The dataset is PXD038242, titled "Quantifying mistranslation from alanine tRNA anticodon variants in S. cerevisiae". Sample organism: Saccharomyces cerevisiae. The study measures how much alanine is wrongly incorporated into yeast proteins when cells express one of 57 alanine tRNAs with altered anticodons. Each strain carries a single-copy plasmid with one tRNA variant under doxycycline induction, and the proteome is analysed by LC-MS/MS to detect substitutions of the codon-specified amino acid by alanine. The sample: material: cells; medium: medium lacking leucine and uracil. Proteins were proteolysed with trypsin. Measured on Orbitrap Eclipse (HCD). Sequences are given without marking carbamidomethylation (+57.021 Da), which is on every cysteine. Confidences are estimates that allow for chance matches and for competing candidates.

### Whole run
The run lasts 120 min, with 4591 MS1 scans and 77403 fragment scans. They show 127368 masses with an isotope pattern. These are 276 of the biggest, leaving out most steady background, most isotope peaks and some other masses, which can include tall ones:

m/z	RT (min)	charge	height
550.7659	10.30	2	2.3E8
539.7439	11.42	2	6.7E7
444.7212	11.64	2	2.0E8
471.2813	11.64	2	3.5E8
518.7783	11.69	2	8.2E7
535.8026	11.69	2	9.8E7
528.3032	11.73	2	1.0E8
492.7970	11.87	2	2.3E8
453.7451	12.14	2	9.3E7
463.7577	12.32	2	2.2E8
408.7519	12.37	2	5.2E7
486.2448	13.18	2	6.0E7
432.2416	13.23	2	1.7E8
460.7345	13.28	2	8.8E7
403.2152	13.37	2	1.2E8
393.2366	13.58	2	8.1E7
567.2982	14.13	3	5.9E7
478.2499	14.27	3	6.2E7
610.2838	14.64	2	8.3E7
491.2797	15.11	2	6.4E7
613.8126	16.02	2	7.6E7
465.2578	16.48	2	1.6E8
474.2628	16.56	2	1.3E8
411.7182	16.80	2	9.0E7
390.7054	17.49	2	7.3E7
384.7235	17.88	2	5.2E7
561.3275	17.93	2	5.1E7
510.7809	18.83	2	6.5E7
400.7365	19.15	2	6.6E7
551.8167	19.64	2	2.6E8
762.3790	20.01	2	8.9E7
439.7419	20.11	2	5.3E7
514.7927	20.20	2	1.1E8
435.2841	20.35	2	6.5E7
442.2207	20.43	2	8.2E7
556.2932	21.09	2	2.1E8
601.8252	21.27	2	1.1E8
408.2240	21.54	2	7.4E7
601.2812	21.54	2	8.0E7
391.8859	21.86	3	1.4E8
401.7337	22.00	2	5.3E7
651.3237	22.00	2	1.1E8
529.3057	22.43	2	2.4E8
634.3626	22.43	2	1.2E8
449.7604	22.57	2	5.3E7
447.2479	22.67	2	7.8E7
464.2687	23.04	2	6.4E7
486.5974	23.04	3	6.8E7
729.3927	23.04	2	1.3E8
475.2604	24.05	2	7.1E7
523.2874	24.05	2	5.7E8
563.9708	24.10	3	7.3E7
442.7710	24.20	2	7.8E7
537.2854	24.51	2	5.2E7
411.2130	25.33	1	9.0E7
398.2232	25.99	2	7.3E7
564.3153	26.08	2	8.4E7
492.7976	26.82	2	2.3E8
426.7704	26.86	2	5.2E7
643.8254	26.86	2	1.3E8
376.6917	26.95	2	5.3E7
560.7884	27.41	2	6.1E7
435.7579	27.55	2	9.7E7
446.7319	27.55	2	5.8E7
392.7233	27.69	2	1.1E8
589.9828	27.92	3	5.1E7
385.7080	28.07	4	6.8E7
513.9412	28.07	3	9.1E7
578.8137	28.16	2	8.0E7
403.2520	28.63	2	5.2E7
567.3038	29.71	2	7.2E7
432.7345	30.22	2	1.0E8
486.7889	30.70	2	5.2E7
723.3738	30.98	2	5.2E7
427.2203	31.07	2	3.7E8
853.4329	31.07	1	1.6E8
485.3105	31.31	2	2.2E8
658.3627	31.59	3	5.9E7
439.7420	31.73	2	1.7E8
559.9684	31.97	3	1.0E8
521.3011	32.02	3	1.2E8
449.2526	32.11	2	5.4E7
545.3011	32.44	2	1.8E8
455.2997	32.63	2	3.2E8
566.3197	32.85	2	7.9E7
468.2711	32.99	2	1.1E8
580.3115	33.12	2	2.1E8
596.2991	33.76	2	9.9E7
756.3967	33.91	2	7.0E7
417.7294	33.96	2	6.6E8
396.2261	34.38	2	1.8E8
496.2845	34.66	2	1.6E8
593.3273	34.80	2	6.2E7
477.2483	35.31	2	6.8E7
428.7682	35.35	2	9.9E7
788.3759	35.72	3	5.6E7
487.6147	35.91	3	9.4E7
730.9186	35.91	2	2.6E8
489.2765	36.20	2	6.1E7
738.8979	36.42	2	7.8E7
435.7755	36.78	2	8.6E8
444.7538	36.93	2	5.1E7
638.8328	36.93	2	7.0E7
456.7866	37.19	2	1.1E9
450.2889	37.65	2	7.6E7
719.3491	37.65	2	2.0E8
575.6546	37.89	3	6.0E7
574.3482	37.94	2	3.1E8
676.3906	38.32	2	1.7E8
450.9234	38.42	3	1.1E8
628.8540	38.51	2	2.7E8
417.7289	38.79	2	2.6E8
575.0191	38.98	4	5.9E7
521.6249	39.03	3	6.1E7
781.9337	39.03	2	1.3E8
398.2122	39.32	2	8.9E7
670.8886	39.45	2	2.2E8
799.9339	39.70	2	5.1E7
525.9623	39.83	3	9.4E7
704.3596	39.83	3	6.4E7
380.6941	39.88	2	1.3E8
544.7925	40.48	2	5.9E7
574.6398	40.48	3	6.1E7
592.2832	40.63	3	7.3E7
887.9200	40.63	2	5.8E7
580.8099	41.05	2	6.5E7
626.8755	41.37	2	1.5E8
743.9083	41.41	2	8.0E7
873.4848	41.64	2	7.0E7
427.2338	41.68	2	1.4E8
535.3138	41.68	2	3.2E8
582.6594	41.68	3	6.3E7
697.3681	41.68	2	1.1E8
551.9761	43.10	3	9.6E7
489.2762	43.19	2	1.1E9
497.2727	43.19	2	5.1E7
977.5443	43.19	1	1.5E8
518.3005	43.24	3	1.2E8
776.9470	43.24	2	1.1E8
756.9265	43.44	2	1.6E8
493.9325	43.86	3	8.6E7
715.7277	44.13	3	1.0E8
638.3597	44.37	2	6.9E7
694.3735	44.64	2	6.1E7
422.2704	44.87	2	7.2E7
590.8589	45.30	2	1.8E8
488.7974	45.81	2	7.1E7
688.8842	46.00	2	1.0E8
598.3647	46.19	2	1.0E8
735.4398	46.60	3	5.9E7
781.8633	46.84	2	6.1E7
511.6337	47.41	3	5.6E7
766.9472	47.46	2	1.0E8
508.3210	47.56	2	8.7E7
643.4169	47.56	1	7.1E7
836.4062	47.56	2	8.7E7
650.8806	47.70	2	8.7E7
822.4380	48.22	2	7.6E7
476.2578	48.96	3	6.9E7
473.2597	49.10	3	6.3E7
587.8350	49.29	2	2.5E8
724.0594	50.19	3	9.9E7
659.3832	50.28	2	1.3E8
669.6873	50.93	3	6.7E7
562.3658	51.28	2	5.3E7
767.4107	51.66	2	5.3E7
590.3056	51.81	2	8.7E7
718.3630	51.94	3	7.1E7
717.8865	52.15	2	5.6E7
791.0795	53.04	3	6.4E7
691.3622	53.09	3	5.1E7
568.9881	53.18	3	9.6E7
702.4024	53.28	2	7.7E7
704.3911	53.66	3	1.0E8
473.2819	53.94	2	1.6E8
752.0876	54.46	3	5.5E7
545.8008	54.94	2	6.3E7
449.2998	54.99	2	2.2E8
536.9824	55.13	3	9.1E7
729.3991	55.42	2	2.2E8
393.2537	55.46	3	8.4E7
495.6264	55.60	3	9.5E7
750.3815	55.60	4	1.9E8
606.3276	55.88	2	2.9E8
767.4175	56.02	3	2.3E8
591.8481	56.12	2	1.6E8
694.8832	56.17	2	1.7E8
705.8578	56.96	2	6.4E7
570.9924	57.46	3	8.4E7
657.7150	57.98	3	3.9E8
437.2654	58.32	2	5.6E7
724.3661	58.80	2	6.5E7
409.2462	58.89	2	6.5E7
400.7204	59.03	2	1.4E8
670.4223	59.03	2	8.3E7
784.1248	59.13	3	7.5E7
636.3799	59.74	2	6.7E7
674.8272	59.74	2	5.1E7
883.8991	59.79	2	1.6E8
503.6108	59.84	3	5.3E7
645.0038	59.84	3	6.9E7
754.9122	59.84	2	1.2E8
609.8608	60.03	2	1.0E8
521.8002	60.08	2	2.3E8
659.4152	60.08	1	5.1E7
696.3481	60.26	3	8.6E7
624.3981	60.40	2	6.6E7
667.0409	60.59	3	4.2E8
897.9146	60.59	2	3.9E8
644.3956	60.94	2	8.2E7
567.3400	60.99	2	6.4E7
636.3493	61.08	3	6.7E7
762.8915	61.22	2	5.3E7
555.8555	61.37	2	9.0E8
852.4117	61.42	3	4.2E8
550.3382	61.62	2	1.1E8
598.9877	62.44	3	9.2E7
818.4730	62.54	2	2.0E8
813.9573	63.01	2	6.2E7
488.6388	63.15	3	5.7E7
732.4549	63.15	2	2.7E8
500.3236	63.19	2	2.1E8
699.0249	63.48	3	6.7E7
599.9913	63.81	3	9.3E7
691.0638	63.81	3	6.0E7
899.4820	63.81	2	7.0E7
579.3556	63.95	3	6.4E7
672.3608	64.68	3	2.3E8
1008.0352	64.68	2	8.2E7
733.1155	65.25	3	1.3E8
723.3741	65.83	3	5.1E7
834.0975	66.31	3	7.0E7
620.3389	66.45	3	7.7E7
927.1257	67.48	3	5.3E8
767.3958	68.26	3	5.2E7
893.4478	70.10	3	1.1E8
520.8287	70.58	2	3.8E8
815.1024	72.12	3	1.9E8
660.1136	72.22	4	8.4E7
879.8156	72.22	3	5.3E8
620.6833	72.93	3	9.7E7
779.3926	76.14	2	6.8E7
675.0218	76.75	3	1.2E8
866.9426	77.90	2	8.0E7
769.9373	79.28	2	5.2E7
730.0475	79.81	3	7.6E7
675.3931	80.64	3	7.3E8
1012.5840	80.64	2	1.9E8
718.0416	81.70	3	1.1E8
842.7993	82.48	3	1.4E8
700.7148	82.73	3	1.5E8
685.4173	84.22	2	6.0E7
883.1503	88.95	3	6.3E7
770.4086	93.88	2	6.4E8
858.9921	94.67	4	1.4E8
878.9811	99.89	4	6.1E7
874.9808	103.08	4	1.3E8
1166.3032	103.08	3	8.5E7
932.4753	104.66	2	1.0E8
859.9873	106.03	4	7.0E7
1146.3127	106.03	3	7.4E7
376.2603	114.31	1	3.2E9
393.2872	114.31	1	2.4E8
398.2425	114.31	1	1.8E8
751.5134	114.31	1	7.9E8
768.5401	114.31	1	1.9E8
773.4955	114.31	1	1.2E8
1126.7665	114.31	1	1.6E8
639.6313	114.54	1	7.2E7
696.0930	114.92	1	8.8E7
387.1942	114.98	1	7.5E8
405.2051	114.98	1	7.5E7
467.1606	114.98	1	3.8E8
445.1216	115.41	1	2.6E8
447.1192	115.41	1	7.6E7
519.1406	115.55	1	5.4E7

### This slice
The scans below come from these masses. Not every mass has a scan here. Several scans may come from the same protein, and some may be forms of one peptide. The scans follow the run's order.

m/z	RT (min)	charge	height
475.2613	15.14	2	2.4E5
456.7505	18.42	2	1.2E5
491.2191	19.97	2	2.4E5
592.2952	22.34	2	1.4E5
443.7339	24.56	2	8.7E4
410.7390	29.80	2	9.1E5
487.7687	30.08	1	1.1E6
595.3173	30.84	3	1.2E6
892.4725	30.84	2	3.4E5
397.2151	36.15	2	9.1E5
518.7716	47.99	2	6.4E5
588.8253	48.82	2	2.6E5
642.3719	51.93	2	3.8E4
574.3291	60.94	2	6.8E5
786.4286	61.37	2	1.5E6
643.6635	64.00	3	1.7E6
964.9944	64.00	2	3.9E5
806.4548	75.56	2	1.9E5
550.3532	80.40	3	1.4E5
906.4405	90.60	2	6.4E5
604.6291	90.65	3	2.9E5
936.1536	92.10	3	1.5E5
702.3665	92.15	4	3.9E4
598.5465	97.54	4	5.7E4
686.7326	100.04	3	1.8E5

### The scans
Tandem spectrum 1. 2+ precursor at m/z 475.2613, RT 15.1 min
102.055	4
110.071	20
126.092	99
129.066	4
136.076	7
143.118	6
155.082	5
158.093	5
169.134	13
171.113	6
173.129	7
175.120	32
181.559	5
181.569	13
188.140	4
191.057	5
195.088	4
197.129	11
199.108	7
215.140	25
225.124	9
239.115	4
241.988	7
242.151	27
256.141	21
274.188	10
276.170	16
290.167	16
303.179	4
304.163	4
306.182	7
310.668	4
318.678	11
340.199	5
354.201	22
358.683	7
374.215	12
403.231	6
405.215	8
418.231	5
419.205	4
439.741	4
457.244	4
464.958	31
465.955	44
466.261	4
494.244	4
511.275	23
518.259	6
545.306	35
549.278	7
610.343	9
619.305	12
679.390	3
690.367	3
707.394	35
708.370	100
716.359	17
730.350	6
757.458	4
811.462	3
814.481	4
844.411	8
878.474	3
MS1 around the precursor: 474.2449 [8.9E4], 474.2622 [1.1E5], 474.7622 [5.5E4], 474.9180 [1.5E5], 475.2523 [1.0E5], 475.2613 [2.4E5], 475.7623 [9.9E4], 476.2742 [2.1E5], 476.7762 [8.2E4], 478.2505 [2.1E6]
Interpretation: GLAYEQLR
ID confidence: about even
Labelled peaks:
ion	m/z
y5	708.370
y4	545.306
y1	175.120
b3	242.151
b4	405.215
imm. Y	136.076
b2	171.113
a2	143.118
y1-NH3	158.093
imm. E	102.055
Probably co-isolated: ELPVHAQR/2 at m/z 475.27, with y2 303.179, y3 374.215, y4 511.275, y5 610.343, y6 707.394

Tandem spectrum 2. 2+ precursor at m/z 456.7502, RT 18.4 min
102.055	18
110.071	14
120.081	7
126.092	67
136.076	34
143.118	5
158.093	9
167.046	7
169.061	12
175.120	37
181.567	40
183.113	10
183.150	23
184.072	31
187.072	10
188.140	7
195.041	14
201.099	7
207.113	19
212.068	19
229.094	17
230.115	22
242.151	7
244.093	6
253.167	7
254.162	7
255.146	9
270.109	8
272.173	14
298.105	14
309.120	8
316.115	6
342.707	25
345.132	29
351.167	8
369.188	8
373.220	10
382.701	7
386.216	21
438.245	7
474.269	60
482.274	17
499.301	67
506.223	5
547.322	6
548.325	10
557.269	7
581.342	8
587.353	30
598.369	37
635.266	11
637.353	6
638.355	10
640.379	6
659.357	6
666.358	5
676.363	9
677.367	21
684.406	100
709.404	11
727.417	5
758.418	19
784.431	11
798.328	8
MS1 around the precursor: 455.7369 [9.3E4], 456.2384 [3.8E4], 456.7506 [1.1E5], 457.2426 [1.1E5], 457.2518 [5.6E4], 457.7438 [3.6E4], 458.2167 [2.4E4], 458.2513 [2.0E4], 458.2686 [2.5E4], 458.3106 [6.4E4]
Interpretation: NNPITTPR
ID confidence: almost certain
Labelled peaks:
ion	m/z
y6	684.406
y4	474.269
y1	175.120
y5	587.353
y6++	342.707
b2-NH3	212.068
b2	229.094
y2	272.173
y3	373.220
y1-NH3	158.093
y2-NH3	255.146
b3-NH3	309.120
y2-H2O	254.162
a2	201.099
Probably co-isolated: EGEVLRPN/2 at m/z 457.24, with b2 187.072, y2 230.115, b3 316.115, y3 386.216, y4 499.301, y5 598.369, y6 727.417, y7 784.431

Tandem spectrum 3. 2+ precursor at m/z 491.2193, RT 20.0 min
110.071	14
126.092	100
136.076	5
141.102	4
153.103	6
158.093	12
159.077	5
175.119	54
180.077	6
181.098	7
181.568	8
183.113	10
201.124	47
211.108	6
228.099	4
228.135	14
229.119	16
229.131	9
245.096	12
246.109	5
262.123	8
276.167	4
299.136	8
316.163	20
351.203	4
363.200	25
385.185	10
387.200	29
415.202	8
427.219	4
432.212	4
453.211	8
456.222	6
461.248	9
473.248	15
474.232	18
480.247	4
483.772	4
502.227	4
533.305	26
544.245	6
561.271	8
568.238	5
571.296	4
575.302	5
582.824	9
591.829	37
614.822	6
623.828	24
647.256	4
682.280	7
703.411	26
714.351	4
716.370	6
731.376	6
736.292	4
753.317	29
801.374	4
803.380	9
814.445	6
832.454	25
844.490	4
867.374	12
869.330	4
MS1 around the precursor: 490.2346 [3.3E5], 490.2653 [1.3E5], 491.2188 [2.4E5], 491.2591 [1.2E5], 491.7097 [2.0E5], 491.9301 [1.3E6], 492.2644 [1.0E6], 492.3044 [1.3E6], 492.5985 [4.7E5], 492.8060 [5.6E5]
Interpretation: DIANDYDR
ID confidence: almost certain
Labelled peaks:
ion	m/z
y1	175.119
a2	201.124
y6	753.317
b2	229.119
y1-NH3	158.093
y3	453.211
y5	682.280
b2-H2O	211.108
imm. Y	136.076
y4	568.238
y6-NH3	736.292

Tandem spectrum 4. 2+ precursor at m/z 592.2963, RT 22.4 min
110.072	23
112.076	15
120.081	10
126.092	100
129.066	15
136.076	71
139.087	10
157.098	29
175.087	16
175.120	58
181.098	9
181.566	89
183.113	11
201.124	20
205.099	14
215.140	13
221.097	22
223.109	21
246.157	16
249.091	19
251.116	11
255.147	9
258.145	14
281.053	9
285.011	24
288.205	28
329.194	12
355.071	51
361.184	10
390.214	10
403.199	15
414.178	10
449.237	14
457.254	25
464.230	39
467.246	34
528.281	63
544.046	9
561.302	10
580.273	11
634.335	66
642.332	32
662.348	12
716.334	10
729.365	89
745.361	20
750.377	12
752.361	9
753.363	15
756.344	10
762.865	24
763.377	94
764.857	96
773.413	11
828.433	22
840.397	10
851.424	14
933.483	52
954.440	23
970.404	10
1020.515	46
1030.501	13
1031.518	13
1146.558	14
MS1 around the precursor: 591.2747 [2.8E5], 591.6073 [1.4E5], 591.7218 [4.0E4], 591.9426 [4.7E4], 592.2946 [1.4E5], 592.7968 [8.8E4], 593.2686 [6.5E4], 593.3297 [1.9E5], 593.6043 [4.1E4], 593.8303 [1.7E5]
Interpretation: YSK(+42.01)EK(+42.01)SMAR
ID confidence: highly likely
Labelled peaks:
ion	m/z
imm. K(ac)-NH3	126.092
y6	763.377
imm. Y	136.076
y5	634.335
y1	175.120
y7	933.483
y8	1020.515
y4	464.230
y7++	467.246
a2	223.109
y6-H2O	745.361
y2	246.157
b3-H2O	403.199

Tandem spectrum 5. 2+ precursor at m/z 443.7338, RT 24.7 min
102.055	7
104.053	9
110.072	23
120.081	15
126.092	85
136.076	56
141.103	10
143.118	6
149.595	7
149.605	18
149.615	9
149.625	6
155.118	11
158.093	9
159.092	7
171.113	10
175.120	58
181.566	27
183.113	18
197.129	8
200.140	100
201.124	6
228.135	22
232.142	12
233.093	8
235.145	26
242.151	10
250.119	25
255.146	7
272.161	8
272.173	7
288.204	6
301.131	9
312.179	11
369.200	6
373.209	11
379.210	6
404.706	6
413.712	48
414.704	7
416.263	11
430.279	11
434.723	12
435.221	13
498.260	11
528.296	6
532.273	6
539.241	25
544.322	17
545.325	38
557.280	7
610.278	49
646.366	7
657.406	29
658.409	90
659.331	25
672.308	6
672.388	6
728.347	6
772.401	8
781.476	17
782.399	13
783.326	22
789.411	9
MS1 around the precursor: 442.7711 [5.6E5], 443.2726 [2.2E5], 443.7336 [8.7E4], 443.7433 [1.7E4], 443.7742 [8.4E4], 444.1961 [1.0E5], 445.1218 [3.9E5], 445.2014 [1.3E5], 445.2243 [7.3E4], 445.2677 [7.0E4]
Interpretation: NINCLPR
ID confidence: highly likely
Labelled peaks:
ion	m/z
a2	200.140
y1	175.120
y5	659.331
b2	228.135
precursor-NH3++	435.221
precursor-H2O++	434.723
y1-NH3	158.093
y2	272.173
y2-NH3	255.146

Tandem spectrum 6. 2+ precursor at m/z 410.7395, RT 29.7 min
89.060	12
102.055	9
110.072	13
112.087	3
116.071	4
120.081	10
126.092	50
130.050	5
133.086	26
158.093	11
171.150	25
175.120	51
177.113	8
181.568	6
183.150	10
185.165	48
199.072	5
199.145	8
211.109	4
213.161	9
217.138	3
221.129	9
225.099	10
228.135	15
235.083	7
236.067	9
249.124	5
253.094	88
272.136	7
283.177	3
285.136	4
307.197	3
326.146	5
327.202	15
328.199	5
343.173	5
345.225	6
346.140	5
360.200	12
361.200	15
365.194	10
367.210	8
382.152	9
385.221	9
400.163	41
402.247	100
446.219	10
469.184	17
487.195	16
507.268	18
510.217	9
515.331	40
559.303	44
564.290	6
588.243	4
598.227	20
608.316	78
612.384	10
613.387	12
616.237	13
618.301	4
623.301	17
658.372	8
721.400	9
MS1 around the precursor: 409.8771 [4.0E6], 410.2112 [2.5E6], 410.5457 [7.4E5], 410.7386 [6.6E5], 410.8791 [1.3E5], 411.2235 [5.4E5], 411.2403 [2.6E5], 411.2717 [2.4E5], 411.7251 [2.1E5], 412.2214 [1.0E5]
Interpretation: VITFANR
ID confidence: almost certain
Labelled peaks:
ion	m/z
y5	608.316
y1	175.120
a2	185.165
y4	507.268
y3	360.200
y1-NH3	158.093
imm. F	120.081
b2	213.161
y6	721.400
y2-NH3	272.136
y3-NH3	343.173
imm. R-NH3	112.087

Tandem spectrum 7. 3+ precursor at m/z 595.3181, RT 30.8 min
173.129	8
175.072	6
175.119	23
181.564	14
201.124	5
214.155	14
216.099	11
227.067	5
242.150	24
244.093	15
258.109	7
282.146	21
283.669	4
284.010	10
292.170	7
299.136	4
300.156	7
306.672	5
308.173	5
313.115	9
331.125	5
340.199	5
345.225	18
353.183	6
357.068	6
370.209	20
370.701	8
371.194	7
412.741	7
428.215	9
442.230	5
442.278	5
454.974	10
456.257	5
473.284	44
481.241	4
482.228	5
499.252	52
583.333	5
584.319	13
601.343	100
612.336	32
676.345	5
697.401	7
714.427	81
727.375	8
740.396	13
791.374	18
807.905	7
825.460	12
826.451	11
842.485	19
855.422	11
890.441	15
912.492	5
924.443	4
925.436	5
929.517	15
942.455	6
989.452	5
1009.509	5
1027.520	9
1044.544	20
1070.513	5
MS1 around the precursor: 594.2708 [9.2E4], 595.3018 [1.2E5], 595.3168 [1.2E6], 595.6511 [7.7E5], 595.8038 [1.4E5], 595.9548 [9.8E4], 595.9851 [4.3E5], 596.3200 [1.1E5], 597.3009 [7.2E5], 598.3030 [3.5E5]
Interpretation: (+42.01)-KAQELQDSQLQQK(+42.01)R
ID confidence: about even
Other possibilities: K(+42.01)AQELQDSQLQQK(+42.01)R (less likely)
Localization is not certain.
Labelled peaks (first sequence):
ion	m/z
y4	601.343
y5	714.427
b4	499.252
y3	473.284
b5	612.336
b2	242.150
y1	175.119
y8	1044.544
b3	370.209
y6	842.485
y2	345.225
y7	929.517
int(QD)	244.093
a2	214.155
y4-NH3	584.319
b6	740.396
y6-NH3	825.460
int(SQ)	216.099
b7	855.422
int(QDS-H2O)	313.115
y8-NH3	1027.520
b7++	428.215
b6++	370.701
int(QEL)	371.194
int(QE)	258.109
y5-NH3	697.401
b3-NH3	353.183
b8	942.455
y7-NH3	912.492
b8-NH3	925.436
y3-NH3	456.257
b5++	306.672
b4-NH3	482.228
b9	1070.513
int(QDS)	331.125
int(AQEL)	442.230
y4-H2O	583.333
b8-H2O	924.443
b4-H2O	481.241

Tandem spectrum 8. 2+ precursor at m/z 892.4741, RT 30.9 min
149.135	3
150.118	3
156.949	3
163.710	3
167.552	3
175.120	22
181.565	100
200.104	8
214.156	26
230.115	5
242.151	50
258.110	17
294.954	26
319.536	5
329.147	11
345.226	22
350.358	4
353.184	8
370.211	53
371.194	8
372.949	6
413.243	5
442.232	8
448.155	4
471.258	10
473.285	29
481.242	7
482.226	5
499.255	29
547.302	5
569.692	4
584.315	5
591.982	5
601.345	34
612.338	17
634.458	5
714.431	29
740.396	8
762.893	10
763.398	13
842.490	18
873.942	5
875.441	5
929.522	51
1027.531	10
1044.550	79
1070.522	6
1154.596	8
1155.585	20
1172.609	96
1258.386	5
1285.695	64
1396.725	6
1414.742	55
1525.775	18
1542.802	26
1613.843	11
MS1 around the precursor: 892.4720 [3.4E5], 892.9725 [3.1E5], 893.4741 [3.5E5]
Interpretation: K(+42.01)AQELQDSQLQQK(+42.01)R
ID confidence: highly likely
Labelled peaks:
ion	m/z
y9	1172.609
y8	1044.550
y10	1285.695
y11	1414.742
b3	370.211
y7	929.522
b2	242.151
y4	601.345
y3	473.285
b4	499.255
y5	714.431
a2	214.156
y12	1542.802
y1	175.120
y2	345.226
y9-NH3	1155.585
y6	842.490
y12-NH3	1525.775
int(QE)	258.110
b5	612.338
y12-H2O++ iso1	763.398
int(AQE)	329.147
y13	1613.843
y12-H2O++	762.893
y8-NH3	1027.531
a4	471.258
int(AQEL)	442.232
int(AQ)	200.104
int(QEL)	371.194
y9-H2O	1154.596
b3-NH3	353.184
b6	740.396
b4-H2O	481.242
y11-H2O	1396.725
b9	1070.522
int(QE-CO)	230.115
y4-NH3	584.315
b4-NH3	482.226

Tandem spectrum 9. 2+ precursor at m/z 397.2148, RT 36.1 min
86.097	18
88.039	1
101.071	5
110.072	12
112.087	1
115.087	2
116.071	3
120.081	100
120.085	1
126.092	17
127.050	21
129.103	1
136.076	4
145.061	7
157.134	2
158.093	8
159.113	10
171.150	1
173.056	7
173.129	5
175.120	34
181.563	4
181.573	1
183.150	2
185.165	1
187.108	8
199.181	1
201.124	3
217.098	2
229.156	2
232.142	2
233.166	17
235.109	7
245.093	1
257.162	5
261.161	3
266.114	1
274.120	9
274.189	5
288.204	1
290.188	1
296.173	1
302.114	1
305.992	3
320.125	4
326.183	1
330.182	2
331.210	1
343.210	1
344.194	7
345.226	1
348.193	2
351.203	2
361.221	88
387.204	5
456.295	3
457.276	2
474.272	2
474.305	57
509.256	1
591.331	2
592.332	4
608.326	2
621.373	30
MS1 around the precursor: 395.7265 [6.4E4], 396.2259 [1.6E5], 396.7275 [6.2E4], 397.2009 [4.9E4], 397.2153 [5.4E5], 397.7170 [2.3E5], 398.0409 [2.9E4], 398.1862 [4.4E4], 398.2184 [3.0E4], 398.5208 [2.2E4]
Interpretation: GDFISVR
ID confidence: highly likely
Labelled peaks:
ion	m/z
imm. F	120.081
y3	361.221
y4	474.305
y1	175.120
y5	621.373
imm. L/I	86.097
int(FI-CO)	233.166
int(SV-CO)	159.113
y1-NH3	158.093
int(SV)	187.108
y3-NH3	344.194
a2	145.061
b2	173.056
y2	274.189
y2-NH3	257.162
int(IS-CO)	173.129
b3	320.125
int(IS)	201.124
y4-H2O	456.295
int(FI)	261.161
int(FIS-H2O)	330.182
int(FIS)	348.193
y4-NH3	457.276
imm. D	88.039
imm. R-NH3	112.087
b3-H2O	302.114
y3-H2O	343.210

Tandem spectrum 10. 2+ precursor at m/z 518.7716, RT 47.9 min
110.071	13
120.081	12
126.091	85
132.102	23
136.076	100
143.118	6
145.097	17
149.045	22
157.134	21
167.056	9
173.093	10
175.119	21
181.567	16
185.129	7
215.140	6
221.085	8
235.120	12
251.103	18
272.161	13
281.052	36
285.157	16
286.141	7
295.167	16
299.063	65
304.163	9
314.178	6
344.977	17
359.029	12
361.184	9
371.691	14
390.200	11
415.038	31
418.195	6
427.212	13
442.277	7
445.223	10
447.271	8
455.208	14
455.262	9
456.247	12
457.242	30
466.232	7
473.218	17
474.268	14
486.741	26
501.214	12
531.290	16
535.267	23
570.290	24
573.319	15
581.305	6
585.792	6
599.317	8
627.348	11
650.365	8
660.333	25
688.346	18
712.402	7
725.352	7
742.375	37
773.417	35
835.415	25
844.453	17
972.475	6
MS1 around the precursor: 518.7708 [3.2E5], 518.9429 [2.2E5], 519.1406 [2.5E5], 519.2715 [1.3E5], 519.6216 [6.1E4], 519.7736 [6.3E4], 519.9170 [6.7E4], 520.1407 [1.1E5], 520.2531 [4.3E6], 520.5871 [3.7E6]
Interpretation: TANK(+42.01)K(+42.01)DYL
ID confidence: highly likely
Labelled peaks:
ion	m/z
imm. Y	136.076
imm. K(ac)-NH3	126.091
b6	742.375
b4	457.242
int(NK(+42.01)K(+42.01)D)	570.290
y1	132.102
a2	145.097
y2	295.167
b6++	371.691
int(K(+42.01)K(+42.01)D)	456.247
b5	627.348
b2	173.093
int(NK(+42.01)K(+42.01))	455.262
b6-NH3	725.352
imm. K(ac)	143.118
b5++	314.178

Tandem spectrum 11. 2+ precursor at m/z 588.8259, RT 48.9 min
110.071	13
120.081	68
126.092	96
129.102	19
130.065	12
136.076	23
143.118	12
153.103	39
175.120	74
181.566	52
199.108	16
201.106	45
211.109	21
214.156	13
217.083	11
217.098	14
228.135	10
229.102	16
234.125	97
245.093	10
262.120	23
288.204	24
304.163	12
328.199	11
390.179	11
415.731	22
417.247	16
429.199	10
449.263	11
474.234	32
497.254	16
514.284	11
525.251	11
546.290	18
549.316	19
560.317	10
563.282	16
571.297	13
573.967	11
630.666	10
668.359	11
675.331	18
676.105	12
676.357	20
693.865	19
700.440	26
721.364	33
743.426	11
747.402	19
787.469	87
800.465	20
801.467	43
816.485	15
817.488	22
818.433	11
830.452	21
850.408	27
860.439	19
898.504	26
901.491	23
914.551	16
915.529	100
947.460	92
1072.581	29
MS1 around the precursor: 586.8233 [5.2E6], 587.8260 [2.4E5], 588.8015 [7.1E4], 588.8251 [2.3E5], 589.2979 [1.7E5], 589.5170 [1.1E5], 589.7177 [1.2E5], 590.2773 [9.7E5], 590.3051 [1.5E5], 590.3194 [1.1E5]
Interpretation: NFQSIK(+42.01)ELR
ID confidence: highly likely
Labelled peaks:
ion	m/z
y7	915.529
a2	234.125
imm. K(ac)-NH3	126.092
y6	787.469
y1	175.120
imm. F	120.081
y5	700.440
y7-NH3	898.504
y2	288.204
b2	262.120
y3	417.247
imm. K(ac)	143.118
b3	390.179
y7-H2O++	449.263
b2-NH3	245.093

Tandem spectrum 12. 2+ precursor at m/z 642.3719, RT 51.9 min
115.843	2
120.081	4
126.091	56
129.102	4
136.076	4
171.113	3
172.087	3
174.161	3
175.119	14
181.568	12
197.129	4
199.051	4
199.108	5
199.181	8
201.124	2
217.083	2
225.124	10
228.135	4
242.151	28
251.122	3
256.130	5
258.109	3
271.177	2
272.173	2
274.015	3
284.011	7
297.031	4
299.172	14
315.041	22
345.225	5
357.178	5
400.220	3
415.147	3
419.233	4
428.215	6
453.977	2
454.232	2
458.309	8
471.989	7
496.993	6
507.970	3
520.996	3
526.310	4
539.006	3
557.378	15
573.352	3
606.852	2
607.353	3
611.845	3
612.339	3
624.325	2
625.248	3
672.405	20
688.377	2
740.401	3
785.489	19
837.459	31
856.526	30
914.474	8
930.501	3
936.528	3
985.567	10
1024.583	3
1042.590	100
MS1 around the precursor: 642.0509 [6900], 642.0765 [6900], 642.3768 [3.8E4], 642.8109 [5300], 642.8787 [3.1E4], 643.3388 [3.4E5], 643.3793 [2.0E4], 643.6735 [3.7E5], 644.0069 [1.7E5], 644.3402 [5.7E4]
Interpretation: AK(+42.01)GEALDVLK(+42.01)R
ID confidence: highly likely
Labelled peaks:
ion	m/z
y9	1042.590
imm. K(ac)-NH3	126.091
y7	856.526
b2	242.151
y5	672.405
y6	785.489
y4	557.378
b3	299.172
y1	175.119
y8	985.567
b2-NH3	225.124
y3	458.309
b4	428.215
int(K(+42.01)GE)	357.178
y2	345.225
int(K(+42.01)G)	228.135
y9-H2O	1024.583
b6	612.339
y10++ iso1	607.353
a4	400.220
int(GEA)	258.109
y10++	606.852
a3	271.177

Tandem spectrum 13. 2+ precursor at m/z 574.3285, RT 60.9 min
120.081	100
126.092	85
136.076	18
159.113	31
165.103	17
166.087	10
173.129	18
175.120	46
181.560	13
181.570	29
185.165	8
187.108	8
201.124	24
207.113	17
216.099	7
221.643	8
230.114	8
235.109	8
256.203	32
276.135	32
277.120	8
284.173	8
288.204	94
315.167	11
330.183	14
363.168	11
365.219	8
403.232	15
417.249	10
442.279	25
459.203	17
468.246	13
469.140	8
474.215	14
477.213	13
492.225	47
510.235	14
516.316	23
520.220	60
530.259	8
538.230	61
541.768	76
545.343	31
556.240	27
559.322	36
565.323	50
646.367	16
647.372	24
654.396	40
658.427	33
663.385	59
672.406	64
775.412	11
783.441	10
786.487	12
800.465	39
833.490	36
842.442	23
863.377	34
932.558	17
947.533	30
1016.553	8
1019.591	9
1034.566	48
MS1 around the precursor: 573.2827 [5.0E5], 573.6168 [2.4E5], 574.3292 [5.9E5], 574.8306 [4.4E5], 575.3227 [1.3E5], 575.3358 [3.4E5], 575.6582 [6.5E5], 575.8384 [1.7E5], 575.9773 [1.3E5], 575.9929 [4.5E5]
Interpretation: QSVK(+42.01)FLDLR
ID confidence: almost certain
Labelled peaks:
ion	m/z
imm. F	120.081
y2	288.204
imm. K(ac)-NH3	126.092
y5	663.385
precursor-H2O++	565.323
y1	175.120
y6	833.490
y4	516.316
b7-H2O	842.442
y7	932.558
y3	403.232
b4-NH3	468.246
b3	315.167
y6++	417.249
y8	1019.591
b2	216.099

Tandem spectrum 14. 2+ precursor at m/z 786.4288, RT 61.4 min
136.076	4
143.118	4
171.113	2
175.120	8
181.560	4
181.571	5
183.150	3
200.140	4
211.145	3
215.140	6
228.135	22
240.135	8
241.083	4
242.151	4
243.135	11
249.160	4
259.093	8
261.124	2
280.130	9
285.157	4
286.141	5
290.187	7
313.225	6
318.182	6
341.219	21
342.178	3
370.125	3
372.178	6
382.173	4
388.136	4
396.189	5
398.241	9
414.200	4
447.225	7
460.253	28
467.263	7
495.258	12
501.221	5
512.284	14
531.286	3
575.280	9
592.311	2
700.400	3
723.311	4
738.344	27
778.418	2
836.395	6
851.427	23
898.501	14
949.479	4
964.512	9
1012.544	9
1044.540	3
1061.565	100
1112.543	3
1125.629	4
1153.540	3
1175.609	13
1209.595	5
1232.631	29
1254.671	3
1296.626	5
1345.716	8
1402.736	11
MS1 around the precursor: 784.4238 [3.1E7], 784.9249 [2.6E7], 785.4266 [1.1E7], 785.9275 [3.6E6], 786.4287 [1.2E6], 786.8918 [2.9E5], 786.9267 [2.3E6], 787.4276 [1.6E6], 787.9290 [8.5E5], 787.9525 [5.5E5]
Interpretation: K(+42.01)FEINPTPSLVER
ID confidence: highly likely
Labelled peaks:
ion	m/z
y8	898.501
y9	1012.544
y1	175.120
a2	290.187
b3	447.225
b2	318.182
a1	143.118
y10	1125.629
y11	1254.671
y6	700.400

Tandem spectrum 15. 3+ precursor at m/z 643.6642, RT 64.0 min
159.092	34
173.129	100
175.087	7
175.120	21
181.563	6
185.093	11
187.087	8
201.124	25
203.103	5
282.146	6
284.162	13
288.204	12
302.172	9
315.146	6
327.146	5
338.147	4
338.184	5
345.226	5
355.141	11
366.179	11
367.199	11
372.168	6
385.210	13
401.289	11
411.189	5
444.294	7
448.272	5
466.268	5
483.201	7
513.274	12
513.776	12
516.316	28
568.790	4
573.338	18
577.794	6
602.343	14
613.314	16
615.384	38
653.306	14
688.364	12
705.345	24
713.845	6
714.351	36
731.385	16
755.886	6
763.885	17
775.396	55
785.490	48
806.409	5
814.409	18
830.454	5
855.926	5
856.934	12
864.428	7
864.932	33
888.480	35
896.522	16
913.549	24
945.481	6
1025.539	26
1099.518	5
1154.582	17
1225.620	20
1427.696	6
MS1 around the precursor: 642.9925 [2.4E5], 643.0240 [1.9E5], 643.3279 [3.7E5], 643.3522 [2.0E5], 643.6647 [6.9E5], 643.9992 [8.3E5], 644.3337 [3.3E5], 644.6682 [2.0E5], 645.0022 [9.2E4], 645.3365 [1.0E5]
Interpretation: LGTLENK(+42.01)DADVEWQLR
ID confidence: highly likely
Labelled peaks:
ion	m/z
imm. W	159.092
y1	175.120
y5	731.385
y4	602.343
y2	288.204
y7	945.481
y6	830.454

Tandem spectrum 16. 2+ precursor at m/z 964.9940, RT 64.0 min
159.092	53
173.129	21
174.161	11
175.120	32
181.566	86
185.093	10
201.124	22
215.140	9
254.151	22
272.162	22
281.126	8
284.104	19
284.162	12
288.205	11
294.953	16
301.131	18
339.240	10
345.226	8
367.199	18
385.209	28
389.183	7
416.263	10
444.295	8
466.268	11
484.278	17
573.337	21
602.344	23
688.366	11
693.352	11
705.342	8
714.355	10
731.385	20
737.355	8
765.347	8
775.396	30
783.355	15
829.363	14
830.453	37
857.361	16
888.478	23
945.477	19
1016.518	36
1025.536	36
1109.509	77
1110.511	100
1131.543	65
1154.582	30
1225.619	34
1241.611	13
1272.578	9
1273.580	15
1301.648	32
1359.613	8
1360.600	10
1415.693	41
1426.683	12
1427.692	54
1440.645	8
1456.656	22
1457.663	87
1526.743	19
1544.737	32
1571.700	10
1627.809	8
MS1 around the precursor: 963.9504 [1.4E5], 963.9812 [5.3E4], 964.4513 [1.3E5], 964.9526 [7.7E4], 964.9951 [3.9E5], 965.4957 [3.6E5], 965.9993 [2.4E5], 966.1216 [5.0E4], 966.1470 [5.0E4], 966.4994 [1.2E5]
Same neutral mass as scan 15, in a different charge state and at about the same time. Shared peaks include scan 15's y1, y2, y4, y5, y6 and y7.
Interpretation: LGTLENK(+42.01)DADVEWQLR
ID confidence: almost certain
Labelled peaks:
ion	m/z
y9	1131.543
imm. W	159.092
y11	1415.693
y6	830.453
y8	1016.518
y12	1544.737
y10	1301.648
y1	175.120
y4	602.344
b3	272.162
b3-H2O	254.151
y5	731.385
y7	945.477
y12-H2O	1526.743
y2	288.205
y3	416.263
y5-NH3	714.355

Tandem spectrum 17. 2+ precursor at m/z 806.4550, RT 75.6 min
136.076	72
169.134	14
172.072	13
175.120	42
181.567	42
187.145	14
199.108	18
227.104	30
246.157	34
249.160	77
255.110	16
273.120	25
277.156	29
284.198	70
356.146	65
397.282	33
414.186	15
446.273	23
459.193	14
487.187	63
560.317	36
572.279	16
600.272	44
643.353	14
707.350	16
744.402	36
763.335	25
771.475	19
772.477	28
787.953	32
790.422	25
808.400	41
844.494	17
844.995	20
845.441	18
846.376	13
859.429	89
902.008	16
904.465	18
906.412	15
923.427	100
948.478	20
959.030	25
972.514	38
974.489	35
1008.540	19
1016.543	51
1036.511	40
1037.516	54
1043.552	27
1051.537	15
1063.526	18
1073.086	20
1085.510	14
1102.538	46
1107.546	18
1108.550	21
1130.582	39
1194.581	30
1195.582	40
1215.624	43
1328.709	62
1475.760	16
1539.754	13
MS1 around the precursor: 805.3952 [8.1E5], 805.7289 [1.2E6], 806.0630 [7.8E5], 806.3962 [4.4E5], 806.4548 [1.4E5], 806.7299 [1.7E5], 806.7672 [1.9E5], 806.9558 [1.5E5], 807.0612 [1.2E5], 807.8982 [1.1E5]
Interpretation: unassigned

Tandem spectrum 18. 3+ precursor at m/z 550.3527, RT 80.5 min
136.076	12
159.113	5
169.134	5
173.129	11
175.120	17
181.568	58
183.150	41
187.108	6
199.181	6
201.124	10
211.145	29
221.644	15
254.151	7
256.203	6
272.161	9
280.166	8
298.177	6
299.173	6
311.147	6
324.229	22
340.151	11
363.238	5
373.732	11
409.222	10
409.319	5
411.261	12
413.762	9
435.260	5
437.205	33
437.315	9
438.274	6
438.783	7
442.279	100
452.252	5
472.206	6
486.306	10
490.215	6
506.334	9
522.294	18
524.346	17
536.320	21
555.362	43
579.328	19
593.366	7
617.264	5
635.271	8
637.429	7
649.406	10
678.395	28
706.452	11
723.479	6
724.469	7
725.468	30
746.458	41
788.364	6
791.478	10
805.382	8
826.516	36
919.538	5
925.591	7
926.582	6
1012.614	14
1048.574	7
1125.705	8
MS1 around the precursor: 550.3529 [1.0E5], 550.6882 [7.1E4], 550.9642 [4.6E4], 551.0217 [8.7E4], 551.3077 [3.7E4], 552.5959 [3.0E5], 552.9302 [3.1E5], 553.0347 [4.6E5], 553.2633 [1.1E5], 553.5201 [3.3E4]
Interpretation: ISPILISVTK(+42.01)LPK(+42.01)R
ID confidence: highly likely
Labelled peaks:
ion	m/z
y3	442.279
y4	555.362
int(PI-CO)	183.150
y6	826.516
y5	725.468
int(PI)	211.145
int(PIL)	324.229
y1	175.120
b5	524.346
y3++	221.644
y8	1012.614
b4	411.261
b7-H2O	706.452
a2	173.129
b2	201.124
y6++	413.762
int(TK(+42.01))	272.161
int(PILI)	437.315
b5-H2O	506.334
b3-H2O	280.166
y9	1125.705
b6	637.429
int(TK(+42.01)-H2O)	254.151
y7	925.591
b7	724.469
b3	298.177
int(SV)	187.108
int(SV-CO)	159.113
y5++	363.238

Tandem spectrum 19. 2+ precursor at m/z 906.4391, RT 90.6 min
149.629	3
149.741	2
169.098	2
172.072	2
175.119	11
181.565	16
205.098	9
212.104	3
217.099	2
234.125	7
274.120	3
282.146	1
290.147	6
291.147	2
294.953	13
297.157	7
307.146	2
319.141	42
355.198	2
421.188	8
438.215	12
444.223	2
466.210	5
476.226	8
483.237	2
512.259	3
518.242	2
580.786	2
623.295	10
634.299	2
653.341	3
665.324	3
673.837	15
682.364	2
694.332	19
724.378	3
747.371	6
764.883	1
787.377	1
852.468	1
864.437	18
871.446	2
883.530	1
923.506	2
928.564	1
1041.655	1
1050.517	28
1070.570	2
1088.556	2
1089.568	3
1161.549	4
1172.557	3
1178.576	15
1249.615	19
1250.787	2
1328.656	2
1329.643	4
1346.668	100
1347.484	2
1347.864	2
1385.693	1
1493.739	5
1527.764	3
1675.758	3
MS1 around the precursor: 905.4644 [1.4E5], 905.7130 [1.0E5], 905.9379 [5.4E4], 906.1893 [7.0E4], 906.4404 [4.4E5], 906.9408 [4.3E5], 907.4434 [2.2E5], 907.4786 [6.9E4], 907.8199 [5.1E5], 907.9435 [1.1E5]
Interpretation: FGNFPAQWK(+42.01)AFWDR
ID confidence: almost certain
Labelled peaks:
ion	m/z
y10	1346.668
b3	319.141
y7	1050.517
y9	1249.615
y5	694.332
y6	864.437
y8	1178.576
y10++	673.837
a4	438.215
y1	175.119
y4	623.295
b2	205.098
y3	476.226
int(PAQ)	297.157
y2	290.147
y11++	747.371
b4	466.210
y11	1493.739
y8-NH3	1161.549
y10-NH3	1329.643
b10-NH3	1172.557
y10-NH3++	665.324
int(PAQWK(+42.01)A)	724.378
int(PAQWK(+42.01))	653.341
int(PA)	169.098
a3	291.147
y8-H2O++	580.786
int(PAQW)	483.237
b6	634.299
y10-H2O	1328.656
int(GN)	172.072
int(FPAQ)	444.223

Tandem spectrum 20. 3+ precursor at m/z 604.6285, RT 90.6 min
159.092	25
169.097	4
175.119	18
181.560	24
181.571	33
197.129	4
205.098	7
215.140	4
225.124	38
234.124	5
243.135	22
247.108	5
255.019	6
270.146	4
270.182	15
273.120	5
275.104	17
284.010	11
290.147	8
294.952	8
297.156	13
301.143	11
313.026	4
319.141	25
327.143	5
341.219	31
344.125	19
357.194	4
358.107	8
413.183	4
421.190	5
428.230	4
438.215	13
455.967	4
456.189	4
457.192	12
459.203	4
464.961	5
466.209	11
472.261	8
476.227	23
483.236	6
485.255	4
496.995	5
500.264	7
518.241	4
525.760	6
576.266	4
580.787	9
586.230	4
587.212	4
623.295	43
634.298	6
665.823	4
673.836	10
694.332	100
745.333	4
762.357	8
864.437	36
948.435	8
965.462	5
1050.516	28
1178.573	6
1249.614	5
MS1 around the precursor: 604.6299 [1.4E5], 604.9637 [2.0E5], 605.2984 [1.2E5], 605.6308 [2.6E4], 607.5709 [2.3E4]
The same neutral mass as scan 19, in a different charge state and at about the same time. Recurring here: that scan's y3, y4, y5, y6, y7, y8, y9 and y10++.
Interpretation: FGNFPAQWK(+42.01)AFWDR
ID confidence: almost certain
Labelled peaks:
ion	m/z
y5	694.332
y4	623.295
y6	864.437
y7	1050.516
b3	319.141
imm. W	159.092
y3	476.227
y1	175.119
int(PAQ)	297.156
a4	438.215
b4	466.209
y10++	673.836
y8-H2O++	580.787
b8	948.435
b7	762.357
y2	290.147
b2	205.098
int(PAQW)	483.236
y8	1178.573
b6	634.298
y7++	525.760
y9	1249.614
y2-NH3	273.120
y3-NH3	459.203
b7-NH3	745.333
int(PA)	169.097
int(QWK(+42.01))	485.255
int(WK(+42.01)A)	428.230
int(WK(+42.01))	357.194

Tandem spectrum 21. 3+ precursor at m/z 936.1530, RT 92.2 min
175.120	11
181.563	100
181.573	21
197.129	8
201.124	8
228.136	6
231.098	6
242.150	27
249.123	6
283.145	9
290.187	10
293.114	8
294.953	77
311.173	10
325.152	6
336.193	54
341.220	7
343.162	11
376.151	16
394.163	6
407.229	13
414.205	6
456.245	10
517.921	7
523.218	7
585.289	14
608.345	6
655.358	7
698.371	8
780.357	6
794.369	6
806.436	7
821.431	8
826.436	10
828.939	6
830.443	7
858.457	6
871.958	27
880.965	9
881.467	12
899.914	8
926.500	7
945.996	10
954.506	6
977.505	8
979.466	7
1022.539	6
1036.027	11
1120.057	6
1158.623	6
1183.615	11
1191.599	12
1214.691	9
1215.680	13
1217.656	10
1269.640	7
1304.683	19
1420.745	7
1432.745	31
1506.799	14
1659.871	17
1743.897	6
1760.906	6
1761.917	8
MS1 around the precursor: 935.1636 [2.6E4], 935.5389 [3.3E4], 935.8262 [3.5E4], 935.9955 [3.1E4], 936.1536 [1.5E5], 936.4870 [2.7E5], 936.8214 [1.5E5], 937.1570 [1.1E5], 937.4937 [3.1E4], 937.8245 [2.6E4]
Interpretation: SPSALELQVHEIQGK(+42.01)TFYETVAK(+42.01)F
ID confidence: highly likely
Labelled peaks:
ion	m/z
y2	336.193
b13	1432.745
b16-H2O++	871.958
b12	1304.683
b15	1659.871
int(YET-H2O)	376.151
b6	585.289
y3	407.229
b11	1191.599
b16++ iso1	881.467
b4	343.162
b18++	1036.027
b5	456.245
b17-NH3++	945.996
b8	826.436
b16++	880.965
b7	698.371
b16 iso1	1761.917
b15-H2O++	821.431
b15++	830.443
int(LQV)	341.220
b4-H2O	325.152
b16-NH3	1743.897
int(YET)	394.163
b16	1760.906
b17++	954.506

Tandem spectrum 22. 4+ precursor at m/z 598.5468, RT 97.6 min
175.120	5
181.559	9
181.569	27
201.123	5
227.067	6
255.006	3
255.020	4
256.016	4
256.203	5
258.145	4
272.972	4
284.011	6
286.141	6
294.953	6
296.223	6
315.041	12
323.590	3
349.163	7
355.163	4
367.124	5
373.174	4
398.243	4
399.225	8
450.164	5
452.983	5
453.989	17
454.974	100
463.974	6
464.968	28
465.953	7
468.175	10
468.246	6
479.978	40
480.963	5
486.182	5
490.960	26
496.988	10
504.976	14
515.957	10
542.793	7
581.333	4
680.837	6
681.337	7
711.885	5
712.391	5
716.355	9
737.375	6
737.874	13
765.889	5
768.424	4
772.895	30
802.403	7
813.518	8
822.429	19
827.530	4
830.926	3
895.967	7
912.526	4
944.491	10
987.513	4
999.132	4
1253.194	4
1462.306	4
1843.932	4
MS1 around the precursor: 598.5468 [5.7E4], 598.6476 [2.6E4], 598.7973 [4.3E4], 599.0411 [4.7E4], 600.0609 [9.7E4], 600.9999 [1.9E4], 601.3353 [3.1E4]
Interpretation: not identified

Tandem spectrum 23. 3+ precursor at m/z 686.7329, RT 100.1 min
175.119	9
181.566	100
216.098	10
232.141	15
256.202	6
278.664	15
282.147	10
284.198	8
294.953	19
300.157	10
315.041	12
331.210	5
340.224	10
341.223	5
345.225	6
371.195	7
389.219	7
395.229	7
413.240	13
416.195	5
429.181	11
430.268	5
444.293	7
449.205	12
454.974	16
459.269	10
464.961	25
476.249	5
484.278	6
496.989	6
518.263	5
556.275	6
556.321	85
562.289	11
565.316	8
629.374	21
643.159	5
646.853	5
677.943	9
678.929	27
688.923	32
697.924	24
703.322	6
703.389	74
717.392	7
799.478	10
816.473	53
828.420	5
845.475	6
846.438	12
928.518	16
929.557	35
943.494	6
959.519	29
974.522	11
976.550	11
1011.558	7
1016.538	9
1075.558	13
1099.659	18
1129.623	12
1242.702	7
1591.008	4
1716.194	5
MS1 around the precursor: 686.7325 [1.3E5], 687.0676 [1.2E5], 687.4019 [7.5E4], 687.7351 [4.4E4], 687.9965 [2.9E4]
Interpretation: LSQFAK(+42.01)EIK(+42.01)LLFPNAVR
ID confidence: about even
Labelled peaks:
ion	m/z
y5	556.321
y6	703.389
y7	816.473
y8	929.557
b8	959.519
y9	1099.659
y5++	278.664
int(K(+42.01)EI)	413.240
b9	1129.623
b7	846.438
y4	459.269
y1	175.119
b9++	565.316
int(AK(+42.01)E)	371.195
b10	1242.702
int(FAK(+42.01))	389.219
b6	717.392
int(K(+42.01)EI-H2O)	395.229
int(AK(+42.01)EI)	484.278
y3	345.225
b7-H2O	828.420
int(FAK(+42.01)E)	518.263
b4	476.249

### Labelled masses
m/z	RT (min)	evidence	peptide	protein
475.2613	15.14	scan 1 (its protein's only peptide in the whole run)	GLAYEQLR (only a guess)	LSB6, if the peptide is right (rests on one peptide)
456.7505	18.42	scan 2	NNPITTPR	NUD1
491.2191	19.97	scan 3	DIANDYDR	PHO2
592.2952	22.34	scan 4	YSK(+42.01)EK(+42.01)SMAR	RMD8
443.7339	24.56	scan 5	NINCLPR	NUD1
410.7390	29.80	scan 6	VITFANR	IMP4
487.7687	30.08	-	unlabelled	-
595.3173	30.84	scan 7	(+42.01)-KAQELQDSQLQQK(+42.01)R (only a guess)	IMP4, if the peptide is right
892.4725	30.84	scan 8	K(+42.01)AQELQDSQLQQK(+42.01)R	IMP4
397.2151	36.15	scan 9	GDFISVR	IMP4
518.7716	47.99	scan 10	TANK(+42.01)K(+42.01)DYL	IMP4
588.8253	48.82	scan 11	NFQSIK(+42.01)ELR	PHO2
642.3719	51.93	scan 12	AK(+42.01)GEALDVLK(+42.01)R	PHO2
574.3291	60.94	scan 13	QSVK(+42.01)FLDLR	NUD1
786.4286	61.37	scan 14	K(+42.01)FEINPTPSLVER	PHO2
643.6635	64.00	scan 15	LGTLENK(+42.01)DADVEWQLR	IMP4
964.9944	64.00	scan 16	LGTLENK(+42.01)DADVEWQLR	IMP4
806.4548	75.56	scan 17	unlabelled	-
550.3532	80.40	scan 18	ISPILISVTK(+42.01)LPK(+42.01)R	RMD8
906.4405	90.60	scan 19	FGNFPAQWK(+42.01)AFWDR	PST2
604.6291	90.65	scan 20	FGNFPAQWK(+42.01)AFWDR	PST2
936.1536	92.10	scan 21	SPSALELQVHEIQGK(+42.01)TFYETVAK(+42.01)F	PST2
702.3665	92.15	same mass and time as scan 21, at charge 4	SPSALELQVHEIQGK(+42.01)TFYETVAK(+42.01)F	PST2
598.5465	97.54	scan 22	unlabelled	-
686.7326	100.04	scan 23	LSQFAK(+42.01)EIK(+42.01)LLFPNAVR (uncertain)	IMP4, if the peptide is right

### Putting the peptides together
- Scans 2, 5 and 13: 3 peptides of Protein NUD1 (NUD1, P32336). These scans cover residues 637-643 and 792-808 of its 851 residues.
- Scans 3, 11, 12 and 14: 4 peptides of Regulatory protein PHO2 (PHO2, P07269). These scans cover residues 84-107, 151-158 and 219-227 of its 559 residues.
- Scans 4 and 18: 2 peptides of Sporulation protein RMD8 (RMD8, P43620). These scans cover residues 182-190 and 523-536 of its 662 residues.
- Scans 6, 8, 9, 10, 15 and 16: 5 peptides of U3 small nucleolar ribonucleoprotein protein IMP4 (IMP4, P53941). These scans cover residues 16-29, 221-234, 263-278 and 283-290 of its 290 residues. Scans 7 and 23 may belong here too.
- Scans 19, 20 and 21: 2 peptides of Protoplast secreted protein 2 (PST2, Q12335). These scans cover residues 80-93 and 175-198 of its 198 residues.